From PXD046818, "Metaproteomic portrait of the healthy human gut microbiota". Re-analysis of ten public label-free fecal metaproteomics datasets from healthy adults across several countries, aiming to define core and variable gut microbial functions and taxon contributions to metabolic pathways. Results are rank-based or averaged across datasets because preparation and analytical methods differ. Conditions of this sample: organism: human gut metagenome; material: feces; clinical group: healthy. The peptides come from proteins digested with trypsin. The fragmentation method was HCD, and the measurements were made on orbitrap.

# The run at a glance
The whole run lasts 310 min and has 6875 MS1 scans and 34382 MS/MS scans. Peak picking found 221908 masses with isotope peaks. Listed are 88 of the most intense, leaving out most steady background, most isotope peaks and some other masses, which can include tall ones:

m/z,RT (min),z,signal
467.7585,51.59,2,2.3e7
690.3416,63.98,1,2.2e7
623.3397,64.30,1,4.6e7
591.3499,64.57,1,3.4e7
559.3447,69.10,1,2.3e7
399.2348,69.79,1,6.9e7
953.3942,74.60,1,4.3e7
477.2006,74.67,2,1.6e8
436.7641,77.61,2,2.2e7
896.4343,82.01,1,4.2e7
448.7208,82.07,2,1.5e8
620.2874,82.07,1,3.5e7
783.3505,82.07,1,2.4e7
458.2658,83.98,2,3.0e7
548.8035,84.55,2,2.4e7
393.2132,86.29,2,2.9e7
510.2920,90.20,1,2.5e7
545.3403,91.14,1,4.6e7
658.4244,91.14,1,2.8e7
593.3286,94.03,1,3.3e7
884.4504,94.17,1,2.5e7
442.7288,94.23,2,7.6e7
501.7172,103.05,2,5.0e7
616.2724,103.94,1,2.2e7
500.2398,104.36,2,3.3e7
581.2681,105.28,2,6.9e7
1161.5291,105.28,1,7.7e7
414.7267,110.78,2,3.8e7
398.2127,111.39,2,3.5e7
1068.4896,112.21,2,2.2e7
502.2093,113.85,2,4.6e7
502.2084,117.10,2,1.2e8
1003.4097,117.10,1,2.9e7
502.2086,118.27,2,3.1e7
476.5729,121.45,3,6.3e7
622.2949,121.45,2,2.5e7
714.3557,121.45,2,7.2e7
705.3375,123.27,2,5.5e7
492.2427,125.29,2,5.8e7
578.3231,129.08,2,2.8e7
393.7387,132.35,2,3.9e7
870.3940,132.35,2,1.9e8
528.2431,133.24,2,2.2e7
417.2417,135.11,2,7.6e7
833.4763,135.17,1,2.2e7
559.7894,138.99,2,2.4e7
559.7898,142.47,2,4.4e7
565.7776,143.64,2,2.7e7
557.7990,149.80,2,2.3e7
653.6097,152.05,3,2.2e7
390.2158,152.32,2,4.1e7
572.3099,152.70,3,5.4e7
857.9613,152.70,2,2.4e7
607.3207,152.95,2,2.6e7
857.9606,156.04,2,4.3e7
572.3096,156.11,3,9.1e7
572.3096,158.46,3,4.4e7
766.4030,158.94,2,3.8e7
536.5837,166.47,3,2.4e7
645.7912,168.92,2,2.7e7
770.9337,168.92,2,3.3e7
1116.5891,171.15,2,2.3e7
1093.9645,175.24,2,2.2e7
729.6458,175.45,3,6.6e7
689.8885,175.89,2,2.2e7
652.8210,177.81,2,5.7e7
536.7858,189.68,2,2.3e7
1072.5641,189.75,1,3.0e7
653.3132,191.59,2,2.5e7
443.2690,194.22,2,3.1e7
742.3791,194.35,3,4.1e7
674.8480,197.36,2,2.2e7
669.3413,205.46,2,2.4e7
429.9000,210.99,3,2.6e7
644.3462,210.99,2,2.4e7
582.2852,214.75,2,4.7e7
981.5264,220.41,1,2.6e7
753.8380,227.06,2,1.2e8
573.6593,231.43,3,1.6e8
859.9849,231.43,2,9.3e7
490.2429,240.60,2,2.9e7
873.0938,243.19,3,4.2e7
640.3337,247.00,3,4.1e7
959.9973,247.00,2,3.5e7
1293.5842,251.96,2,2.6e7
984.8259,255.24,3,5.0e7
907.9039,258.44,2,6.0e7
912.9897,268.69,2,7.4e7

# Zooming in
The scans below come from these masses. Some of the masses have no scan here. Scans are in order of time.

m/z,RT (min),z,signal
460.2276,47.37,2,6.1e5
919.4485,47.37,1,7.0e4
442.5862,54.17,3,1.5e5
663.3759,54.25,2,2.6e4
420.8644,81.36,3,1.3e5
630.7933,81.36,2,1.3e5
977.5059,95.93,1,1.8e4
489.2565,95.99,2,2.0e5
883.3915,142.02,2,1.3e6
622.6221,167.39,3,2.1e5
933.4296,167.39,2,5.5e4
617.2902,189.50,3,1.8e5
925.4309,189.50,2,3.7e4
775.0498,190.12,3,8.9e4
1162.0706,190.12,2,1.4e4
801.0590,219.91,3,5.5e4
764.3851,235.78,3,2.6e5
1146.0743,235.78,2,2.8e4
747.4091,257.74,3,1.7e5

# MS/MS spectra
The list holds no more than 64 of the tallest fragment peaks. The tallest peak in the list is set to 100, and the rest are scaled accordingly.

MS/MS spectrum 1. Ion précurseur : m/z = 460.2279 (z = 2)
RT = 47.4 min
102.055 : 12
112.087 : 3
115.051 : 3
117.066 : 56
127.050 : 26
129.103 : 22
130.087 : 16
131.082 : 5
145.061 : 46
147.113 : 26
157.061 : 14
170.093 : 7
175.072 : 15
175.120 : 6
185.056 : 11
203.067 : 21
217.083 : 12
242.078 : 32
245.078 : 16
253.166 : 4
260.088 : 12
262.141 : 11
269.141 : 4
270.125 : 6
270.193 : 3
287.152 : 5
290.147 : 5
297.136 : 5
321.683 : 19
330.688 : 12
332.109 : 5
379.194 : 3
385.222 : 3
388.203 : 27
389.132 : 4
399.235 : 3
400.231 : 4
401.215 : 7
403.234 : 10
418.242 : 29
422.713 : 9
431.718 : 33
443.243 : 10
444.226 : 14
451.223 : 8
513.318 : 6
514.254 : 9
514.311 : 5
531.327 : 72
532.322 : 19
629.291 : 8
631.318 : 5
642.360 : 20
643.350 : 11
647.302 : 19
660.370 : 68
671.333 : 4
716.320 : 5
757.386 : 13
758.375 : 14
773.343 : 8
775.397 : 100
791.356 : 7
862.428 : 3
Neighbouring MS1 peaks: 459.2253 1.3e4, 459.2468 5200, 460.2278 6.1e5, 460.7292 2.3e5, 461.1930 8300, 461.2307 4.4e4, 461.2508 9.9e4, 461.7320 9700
Leading candidate: GSDELRDK [99%]
Annotated peaks: 775.397 y6; 531.327 y4; 660.370 y5; 117.066 a2; 145.061 b2; 431.718 y7^2; 242.078 b3-18; 418.242 y3; 388.203 y6^2; 147.113 y1; 127.050 b2-18; 129.103 y1-18; 203.067 internal-SD; 642.360 y5-18; 321.683 y5-18^2; 130.087 y1-17; 245.078 internal-DE; 175.072 internal-SD-28; 758.375 y6-17; 757.386 y6-18; 330.688 y5^2; 217.083 internal-DE-28; 260.088 b3; 102.055 E immonium; 262.141 y2; 185.056 internal-SD-18; 422.713 y7-18^2; 773.343 b7; 451.223 precursor-18^2; 401.215 y3-17; 513.318 y4-18; 332.109 internal-SDE; 389.132 b4; 400.231 y3-18; 862.428 y7; 112.087 R-17 immonium; 270.193 internal-LR; 385.222 internal-LRD; 379.194 y6-18^2; 399.235 internal-ELR

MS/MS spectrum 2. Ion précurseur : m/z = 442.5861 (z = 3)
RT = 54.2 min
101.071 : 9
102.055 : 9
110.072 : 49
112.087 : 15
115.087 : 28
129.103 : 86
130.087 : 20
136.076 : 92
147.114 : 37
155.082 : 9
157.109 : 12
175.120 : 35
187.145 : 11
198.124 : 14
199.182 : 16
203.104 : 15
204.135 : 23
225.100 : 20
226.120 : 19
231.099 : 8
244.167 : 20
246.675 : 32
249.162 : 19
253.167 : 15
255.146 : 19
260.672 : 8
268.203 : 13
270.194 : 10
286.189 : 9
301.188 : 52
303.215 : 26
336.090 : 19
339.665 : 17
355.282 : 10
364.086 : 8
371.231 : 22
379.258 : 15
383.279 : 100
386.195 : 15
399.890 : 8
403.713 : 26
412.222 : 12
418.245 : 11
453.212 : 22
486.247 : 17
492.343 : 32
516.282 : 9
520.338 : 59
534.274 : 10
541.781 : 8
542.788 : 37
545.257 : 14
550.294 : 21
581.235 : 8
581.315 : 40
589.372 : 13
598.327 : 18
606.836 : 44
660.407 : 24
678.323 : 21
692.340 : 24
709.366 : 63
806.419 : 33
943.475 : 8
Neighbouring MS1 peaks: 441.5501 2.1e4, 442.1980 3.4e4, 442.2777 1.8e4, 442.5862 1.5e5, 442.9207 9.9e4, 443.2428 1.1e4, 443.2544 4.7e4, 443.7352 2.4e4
Leading candidate: IIRHPQYDRK [99%]
Annotated peaks: 383.279 b3; 136.076 Y immonium; 129.103 y1-18; 709.366 y5; 520.338 b4; 110.072 H immonium; 606.836 y9^2; 147.114 y1; 806.419 y6; 492.343 a4; 303.215 y2; 403.713 y6^2; 692.340 y5-17; 550.294 y8^2; 130.087 y1-17; 226.120 internal-PQ; 598.327 y9-17^2; 199.182 a2; 112.087 R-17 immonium; 198.124 internal-PQ-28; 418.245 y3; 270.194 internal-IR; 355.282 a3; 286.189 y2-17; 101.071 Q immonium; 260.672 b4^2; 541.781 y8-17^2; 943.475 y7

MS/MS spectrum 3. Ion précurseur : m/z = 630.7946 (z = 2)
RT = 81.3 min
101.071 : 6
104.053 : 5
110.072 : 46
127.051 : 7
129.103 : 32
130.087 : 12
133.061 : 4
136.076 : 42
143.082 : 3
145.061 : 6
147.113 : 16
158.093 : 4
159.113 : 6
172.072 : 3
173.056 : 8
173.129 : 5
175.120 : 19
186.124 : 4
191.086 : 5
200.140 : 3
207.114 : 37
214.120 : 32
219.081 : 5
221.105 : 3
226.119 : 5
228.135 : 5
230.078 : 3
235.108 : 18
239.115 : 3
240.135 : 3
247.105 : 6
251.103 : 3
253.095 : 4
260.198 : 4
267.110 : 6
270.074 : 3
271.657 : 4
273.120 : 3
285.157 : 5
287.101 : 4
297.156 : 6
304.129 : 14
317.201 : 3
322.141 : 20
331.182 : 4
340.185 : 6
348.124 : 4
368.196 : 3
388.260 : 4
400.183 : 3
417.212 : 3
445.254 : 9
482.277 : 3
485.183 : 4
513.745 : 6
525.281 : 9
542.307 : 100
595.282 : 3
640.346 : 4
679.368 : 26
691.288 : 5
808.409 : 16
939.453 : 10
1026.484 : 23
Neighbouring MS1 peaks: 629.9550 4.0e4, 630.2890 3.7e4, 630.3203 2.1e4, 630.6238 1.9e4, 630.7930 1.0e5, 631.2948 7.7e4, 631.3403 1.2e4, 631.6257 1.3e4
Leading candidate: AYSMEHPGAAAR [99%]
Annotated peaks: 542.307 y6; 110.072 H immonium; 136.076 Y immonium; 207.114 a2; 214.120 internal-AAA; 679.368 y7; 1026.484 y10; 322.141 b3; 175.120 y1; 235.108 b2; 808.409 y8; 304.129 b3-18; 939.453 y9; 445.254 y5; 525.281 y6-17; 340.185 y7^2; 297.156 internal-PGAA; 513.745 y10^2; 267.110 internal-EH; 191.086 internal-SM-28; 226.119 internal-PGA; 104.053 M immonium; 219.081 internal-SM; 271.657 y6^2; 158.093 y1-17; 485.183 internal-SMEH; 348.124 internal-SME; 251.103 internal-YS; 368.196 internal-PGAAA; 595.282 y11^2; 143.082 internal-AA; 239.115 internal-EH-28

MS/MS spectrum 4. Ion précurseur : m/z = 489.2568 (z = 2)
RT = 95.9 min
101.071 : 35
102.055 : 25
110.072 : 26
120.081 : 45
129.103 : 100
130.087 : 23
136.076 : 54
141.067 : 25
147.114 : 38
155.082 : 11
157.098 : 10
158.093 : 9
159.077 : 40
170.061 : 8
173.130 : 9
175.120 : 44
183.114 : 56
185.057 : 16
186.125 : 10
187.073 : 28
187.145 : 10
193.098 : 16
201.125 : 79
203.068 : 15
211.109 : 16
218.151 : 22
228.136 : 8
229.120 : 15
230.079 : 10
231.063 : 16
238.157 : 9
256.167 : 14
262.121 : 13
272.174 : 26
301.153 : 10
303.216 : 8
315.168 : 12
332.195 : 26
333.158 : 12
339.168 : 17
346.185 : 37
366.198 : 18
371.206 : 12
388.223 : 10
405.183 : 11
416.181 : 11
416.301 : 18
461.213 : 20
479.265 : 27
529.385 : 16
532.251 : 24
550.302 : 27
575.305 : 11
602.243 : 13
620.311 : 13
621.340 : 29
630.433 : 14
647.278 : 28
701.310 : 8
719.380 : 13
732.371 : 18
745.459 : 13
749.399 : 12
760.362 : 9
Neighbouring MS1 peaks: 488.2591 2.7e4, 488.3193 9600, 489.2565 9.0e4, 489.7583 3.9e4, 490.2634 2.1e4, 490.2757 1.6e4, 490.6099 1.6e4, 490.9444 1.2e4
Leading candidate: EVQAAFNAK [99%]
Annotated peaks: 129.103 y1-18; 201.125 a2; 120.081 F immonium; 147.114 y1; 101.071 Q immonium; 621.340 y6; 550.302 y5; 479.265 y4; 332.195 y3; 102.055 a1; 130.087 y1-17; 218.151 y2; 732.371 y7-17; 339.168 b3-18; 211.109 b2-18; 229.120 b2; 749.399 y7; 333.158 internal-AFN; 315.168 y3-17; 760.362 b7

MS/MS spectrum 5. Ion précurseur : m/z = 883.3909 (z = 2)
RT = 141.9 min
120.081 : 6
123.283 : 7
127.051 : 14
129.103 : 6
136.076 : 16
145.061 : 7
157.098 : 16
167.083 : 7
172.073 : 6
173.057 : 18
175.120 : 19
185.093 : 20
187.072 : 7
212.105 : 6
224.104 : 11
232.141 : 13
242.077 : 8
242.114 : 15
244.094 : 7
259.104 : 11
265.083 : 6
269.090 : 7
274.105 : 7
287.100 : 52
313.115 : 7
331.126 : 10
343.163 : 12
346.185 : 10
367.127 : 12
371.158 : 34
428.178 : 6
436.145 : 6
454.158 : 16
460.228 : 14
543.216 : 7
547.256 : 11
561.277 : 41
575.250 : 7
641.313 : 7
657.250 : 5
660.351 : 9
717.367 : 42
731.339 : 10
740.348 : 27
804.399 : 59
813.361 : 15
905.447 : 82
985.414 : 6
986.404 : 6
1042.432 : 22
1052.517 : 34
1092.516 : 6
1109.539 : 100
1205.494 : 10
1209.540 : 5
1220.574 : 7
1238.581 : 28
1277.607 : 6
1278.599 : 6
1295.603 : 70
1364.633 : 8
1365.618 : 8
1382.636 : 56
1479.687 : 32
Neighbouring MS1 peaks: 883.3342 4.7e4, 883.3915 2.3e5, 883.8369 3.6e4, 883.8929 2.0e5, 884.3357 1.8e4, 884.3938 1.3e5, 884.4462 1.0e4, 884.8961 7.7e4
Leading candidate: N[+0.9840]GNPSGEGFTSGVTNNGR [70%] or NGN[+0.9840]PSGEGFTSGVTNNGR [20%]
The peaks do not settle the modification site.
Annotated peaks under the best match: 1109.539 y11; 905.447 y9; 1295.603 y13; 804.399 y8; 1382.636 y14; 287.100 b3; 717.367 y7; 561.277 y5; 1052.517 y10; 371.158 internal-PSGE; 1479.687 y15; 1238.581 y12; 740.348 y15^2; 185.093 internal-PS; 175.120 y1; 173.057 b2; 157.098 internal-GV; 454.158 b5-17; 242.114 internal-PSG; 460.228 y4; 232.141 y2; 367.127 b4-17; 259.104 a3; 224.104 internal-PSG-18; 731.339 y15-18^2; 346.185 y3; 331.126 internal-SGEG; 660.351 y6; 1364.633 y14-18; 1365.618 y14-17; 269.090 b3-18; 575.250 internal-PSGEGF; 145.061 a2; 244.094 internal-GEG; 274.105 internal-SGE; 187.072 internal-GE; 1220.574 y12-18; 167.083 internal-PS-18; 172.073 internal-GN; 120.081 F immonium; 1092.516 y11-17; 129.103 internal-GV-28; 428.178 internal-PSGEG; 212.105 internal-NP; 657.250 b7

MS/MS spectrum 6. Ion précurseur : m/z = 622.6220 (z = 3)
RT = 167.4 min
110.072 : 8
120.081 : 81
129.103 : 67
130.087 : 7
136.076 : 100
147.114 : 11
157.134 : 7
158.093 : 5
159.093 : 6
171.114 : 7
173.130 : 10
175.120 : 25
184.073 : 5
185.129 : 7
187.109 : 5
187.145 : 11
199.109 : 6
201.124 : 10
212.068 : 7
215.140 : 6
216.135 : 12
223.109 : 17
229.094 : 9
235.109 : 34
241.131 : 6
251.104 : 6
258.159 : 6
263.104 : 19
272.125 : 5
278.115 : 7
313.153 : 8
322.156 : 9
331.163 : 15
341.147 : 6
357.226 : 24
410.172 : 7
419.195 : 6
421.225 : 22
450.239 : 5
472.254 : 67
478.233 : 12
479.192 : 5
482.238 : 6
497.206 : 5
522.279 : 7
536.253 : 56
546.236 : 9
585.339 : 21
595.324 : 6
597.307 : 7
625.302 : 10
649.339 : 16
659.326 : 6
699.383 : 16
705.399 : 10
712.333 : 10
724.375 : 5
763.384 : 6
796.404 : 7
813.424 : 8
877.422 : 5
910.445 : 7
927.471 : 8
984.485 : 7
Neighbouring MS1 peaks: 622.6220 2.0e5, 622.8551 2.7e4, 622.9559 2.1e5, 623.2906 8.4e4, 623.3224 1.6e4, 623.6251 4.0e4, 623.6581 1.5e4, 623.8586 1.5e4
Leading candidate: SKDFFSYNNNIN[+0.9840]VM[+15.9949]R [99%]
Annotated peaks: 136.076 Y immonium; 120.081 F immonium; 472.254 y4-64; 536.253 y4; 235.109 internal-FS; 175.120 y1; 357.226 y3-64; 421.225 y3; 585.339 y5-64; 263.104 internal-DF; 223.109 internal-SY-28; 649.339 y5; 699.383 y6-64; 331.163 b3; 216.135 b2; 478.233 b4; 712.333 b6; 625.302 b5; 229.094 internal-NN; 322.156 y2; 813.424 y7-64; 927.471 y8-64; 313.153 b5^2; 597.307 a5; 410.172 internal-DFF; 278.115 internal-YN; 763.384 y6; 258.159 y2-64; 251.104 internal-SY; 199.109 b2-17; 450.239 a4; 479.192 internal-SYNN; 497.206 internal-DFFS; 158.093 y1-17; 877.422 y7

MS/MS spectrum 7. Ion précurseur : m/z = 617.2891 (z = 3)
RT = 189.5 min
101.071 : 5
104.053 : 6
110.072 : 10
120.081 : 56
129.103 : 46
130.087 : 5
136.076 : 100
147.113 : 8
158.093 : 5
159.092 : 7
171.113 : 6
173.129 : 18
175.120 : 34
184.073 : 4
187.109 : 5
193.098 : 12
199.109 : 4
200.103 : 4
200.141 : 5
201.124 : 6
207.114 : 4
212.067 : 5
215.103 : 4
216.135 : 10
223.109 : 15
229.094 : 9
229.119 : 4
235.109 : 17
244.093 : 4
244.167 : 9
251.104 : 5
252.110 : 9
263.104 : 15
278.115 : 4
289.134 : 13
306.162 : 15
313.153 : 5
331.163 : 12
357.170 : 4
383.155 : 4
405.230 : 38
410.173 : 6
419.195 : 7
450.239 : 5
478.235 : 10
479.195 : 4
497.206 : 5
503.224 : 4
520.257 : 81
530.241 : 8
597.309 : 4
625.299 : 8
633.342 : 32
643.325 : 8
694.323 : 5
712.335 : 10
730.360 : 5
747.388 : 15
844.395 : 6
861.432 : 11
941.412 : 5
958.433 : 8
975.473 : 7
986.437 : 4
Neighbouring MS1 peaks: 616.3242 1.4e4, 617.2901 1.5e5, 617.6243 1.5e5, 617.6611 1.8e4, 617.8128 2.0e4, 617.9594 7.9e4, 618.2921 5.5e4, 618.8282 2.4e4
Relative to scan 6, the neutral mass is about 16.00 Da lighter. Recurring here: that scan's b2, b3, b4, b5, b5^2, b6 and y1. Moved by the same mass: scan 6's y2 to 306.162, y3 to 405.230, y4 to 520.257, y5 to 633.342, y6 to 747.388.
Leading candidate: SKDFFSYNNNIN[+0.9840]VMR [99%]
Annotated peaks: 136.076 Y immonium; 520.257 y4; 120.081 F immonium; 405.230 y3; 175.120 y1; 633.342 y5; 235.109 internal-FS; 223.109 internal-SY-28; 747.388 y6; 306.162 y2; 263.104 internal-DF; 289.134 y2-17; 331.163 b3; 861.432 y7; 216.135 b2; 478.235 b4; 712.335 b6; 229.094 internal-NN; 625.299 b5; 975.473 y8; 410.173 internal-DFF; 844.395 y7-17; 104.053 M immonium; 201.124 internal-IN[+0.9840]-28; 251.104 internal-SY; 187.109 internal-N[+0.9840]V-28; 730.360 y6-17; 450.239 a4; 497.206 internal-DFFS; 158.093 y1-17; 694.323 b6-18; 313.153 b5^2; 503.224 y4-17; 207.114 internal-FS-28; 278.115 internal-YN; 215.103 internal-N[+0.9840]V; 199.109 b2-17; 229.119 internal-IN[+0.9840]; 597.309 a5; 479.195 internal-SYNN

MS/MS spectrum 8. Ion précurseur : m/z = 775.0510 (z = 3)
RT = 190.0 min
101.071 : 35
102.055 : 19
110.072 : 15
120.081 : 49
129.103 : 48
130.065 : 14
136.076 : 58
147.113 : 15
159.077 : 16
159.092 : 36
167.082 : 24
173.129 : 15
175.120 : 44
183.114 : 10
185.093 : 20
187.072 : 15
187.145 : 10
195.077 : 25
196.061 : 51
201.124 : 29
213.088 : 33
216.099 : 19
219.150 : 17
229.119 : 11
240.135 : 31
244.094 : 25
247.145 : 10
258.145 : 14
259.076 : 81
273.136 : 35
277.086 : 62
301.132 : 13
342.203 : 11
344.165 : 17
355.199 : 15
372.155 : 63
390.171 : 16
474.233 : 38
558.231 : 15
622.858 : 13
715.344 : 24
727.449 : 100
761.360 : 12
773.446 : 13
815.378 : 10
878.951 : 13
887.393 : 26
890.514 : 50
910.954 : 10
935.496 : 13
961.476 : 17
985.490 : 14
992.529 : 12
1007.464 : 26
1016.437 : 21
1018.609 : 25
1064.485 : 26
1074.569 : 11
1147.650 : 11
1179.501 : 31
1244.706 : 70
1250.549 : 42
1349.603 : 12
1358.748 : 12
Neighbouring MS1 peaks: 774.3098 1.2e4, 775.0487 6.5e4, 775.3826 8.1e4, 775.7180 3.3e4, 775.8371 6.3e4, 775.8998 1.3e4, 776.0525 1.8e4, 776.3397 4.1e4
Leading candidate: EM[+15.9949]LLDAM[+15.9949]ENPEKYPQLTIR [99%]
Annotated peaks: 727.449 y6; 259.076 b2-18; 1244.706 y10; 277.086 b2; 136.076 Y immonium; 890.514 y7; 175.120 y1; 101.071 Q immonium; 213.088 b2-64; 1018.609 y8; 102.055 a1; 390.171 b3; 355.199 internal-PEK; 622.858 y10^2; 878.951 y15-64^2; 1358.748 y11; 342.203 internal-LLD; 1147.650 y9; 910.954 y15^2

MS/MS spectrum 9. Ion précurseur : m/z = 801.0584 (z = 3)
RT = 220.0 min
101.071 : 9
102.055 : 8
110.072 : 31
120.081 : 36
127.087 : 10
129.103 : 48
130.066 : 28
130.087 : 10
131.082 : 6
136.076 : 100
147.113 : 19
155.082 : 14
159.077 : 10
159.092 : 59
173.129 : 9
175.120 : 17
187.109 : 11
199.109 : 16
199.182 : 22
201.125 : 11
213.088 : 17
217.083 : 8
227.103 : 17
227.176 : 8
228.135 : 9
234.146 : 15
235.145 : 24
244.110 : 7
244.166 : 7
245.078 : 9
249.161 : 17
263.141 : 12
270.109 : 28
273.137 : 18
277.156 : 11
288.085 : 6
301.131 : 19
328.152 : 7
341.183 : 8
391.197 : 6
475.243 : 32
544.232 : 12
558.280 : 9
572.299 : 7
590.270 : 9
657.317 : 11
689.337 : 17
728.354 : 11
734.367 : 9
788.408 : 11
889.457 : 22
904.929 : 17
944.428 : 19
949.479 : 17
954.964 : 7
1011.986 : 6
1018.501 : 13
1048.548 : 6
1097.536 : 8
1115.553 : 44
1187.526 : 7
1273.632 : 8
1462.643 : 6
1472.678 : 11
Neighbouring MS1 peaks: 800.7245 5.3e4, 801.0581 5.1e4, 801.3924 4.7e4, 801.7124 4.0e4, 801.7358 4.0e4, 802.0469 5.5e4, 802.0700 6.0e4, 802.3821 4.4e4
Leading candidate: none found

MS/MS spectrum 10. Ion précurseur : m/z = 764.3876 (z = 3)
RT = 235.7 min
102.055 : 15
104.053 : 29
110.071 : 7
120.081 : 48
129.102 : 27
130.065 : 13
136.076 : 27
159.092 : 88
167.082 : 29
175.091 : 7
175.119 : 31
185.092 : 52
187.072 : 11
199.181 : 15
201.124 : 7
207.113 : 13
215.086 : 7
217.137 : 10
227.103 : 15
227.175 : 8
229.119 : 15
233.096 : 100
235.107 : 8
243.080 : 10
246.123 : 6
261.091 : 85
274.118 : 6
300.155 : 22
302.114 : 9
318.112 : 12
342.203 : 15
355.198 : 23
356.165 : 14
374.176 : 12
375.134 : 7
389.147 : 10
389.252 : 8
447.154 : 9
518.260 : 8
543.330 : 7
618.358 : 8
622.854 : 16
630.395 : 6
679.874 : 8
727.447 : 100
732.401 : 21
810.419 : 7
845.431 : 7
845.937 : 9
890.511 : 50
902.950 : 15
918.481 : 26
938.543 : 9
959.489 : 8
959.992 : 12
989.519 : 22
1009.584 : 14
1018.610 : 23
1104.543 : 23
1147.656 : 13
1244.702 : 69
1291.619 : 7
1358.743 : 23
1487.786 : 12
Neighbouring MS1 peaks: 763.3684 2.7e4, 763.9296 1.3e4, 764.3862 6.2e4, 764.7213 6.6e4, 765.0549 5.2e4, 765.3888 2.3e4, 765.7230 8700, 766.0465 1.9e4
Against scan 8, the neutral mass is about 31.99 Da lighter. Recurring here: scan 8's y1, y6, y7, y8, y9, y10, y10^2 and y11.
Leading candidate: EMLLDAMENPEKYPQLTIR [99%]
Annotated peaks: 233.096 a2; 727.447 y6; 261.091 b2; 1244.702 y10; 890.511 y7; 175.119 y1; 104.053 M immonium; 136.076 Y immonium; 355.198 internal-PEK; 1358.743 y11; 1018.610 y8; 300.155 internal-LDA; 622.854 y10^2; 102.055 a1; 902.950 y15^2; 227.103 internal-PE; 342.203 internal-LLD; 199.181 internal-LL-28; 229.119 internal-LD; 356.165 b3-18; 1147.656 y9; 959.992 y16^2 M+1; 374.176 b3; 318.112 internal-DAM; 1487.786 y12; 187.072 internal-DA; 243.080 b2-18; 845.937 y14^2 M+1; 447.154 internal-DAME; 959.489 y16^2; 518.260 internal-PEKY; 389.252 y3; 679.874 y11^2; 227.175 internal-LL; 845.431 y14^2; 375.134 internal-MEN; 201.124 internal-LD-28; 630.395 y5

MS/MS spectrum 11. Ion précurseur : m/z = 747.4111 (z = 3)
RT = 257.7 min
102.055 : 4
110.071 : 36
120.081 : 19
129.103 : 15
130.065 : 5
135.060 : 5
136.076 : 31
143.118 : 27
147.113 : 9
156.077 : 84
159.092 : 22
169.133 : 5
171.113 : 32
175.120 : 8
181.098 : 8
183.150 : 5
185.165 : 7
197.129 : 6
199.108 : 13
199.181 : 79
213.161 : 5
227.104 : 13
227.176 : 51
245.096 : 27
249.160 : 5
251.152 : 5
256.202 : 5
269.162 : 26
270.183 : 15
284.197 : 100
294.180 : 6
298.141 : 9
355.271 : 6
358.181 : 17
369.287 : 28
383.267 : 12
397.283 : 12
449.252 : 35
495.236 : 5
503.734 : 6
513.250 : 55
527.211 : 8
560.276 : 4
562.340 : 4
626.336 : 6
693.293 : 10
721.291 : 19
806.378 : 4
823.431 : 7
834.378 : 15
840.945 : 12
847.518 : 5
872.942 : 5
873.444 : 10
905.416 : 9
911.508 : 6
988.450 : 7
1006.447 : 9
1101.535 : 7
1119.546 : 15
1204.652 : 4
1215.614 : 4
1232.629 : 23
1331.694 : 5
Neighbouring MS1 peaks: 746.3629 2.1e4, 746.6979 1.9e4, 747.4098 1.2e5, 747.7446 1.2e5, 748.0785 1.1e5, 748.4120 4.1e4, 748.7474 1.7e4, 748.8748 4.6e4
Leading candidate: LLGIVPEANDGHLATLLPM[+15.9949]LH [45%] or LLGIVPEANDGHLATLLP[+15.9949]MLH [40%]
The peaks do not settle the modification site.
Annotated peaks under the best match: 284.197 b3; 156.077 y1; 199.181 a2; 513.250 y4; 227.176 b2; 110.071 H immonium; 449.252 y4-64; 171.113 internal-LG; 369.287 a4; 245.096 internal-PM[+15.9949]; 143.118 internal-LG-28; 269.162 y2; 358.181 internal-LPM[+15.9949]; 270.183 internal-GIV; 199.108 internal-PE-28; 227.104 internal-PE; 397.283 b4; 383.267 internal-LGIV; 840.945 y16-64^2; 298.141 internal-PEA; 527.211 internal-PEAND; 185.165 internal-IV-28; 911.508 y8; 197.129 internal-VP; 626.336 y5; 213.161 internal-IV; 495.236 y4-18; 169.133 internal-VP-28; 251.152 y2-18; 256.202 a3; 872.942 y16^2; 102.055 E immonium; 562.340 y5-64

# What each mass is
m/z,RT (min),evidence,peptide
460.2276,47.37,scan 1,GSDELRDK
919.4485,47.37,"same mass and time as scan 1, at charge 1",GSDELRDK
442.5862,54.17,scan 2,IIRHPQYDRK
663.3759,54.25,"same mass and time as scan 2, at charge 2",IIRHPQYDRK
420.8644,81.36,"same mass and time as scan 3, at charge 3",AYSMEHPGAAAR
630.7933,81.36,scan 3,AYSMEHPGAAAR
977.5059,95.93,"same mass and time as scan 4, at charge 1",EVQAAFNAK
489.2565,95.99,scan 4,EVQAAFNAK
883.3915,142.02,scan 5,N[+0.9840]GNPSGEGFTSGVTNNGR (site uncertain)
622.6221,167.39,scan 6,SKDFFSYNNNIN[+0.9840]VM[+15.9949]R
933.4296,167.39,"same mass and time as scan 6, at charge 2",SKDFFSYNNNIN[+0.9840]VM[+15.9949]R
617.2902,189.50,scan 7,SKDFFSYNNNIN[+0.9840]VMR
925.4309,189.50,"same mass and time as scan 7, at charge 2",SKDFFSYNNNIN[+0.9840]VMR
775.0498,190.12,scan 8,EM[+15.9949]LLDAM[+15.9949]ENPEKYPQLTIR
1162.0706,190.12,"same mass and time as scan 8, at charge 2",EM[+15.9949]LLDAM[+15.9949]ENPEKYPQLTIR
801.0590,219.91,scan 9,unknown
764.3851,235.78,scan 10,EMLLDAMENPEKYPQLTIR
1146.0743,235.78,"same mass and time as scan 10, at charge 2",EMLLDAMENPEKYPQLTIR
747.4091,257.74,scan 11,LLGIVPEANDGHLATLLPM[+15.9949]LH (site uncertain)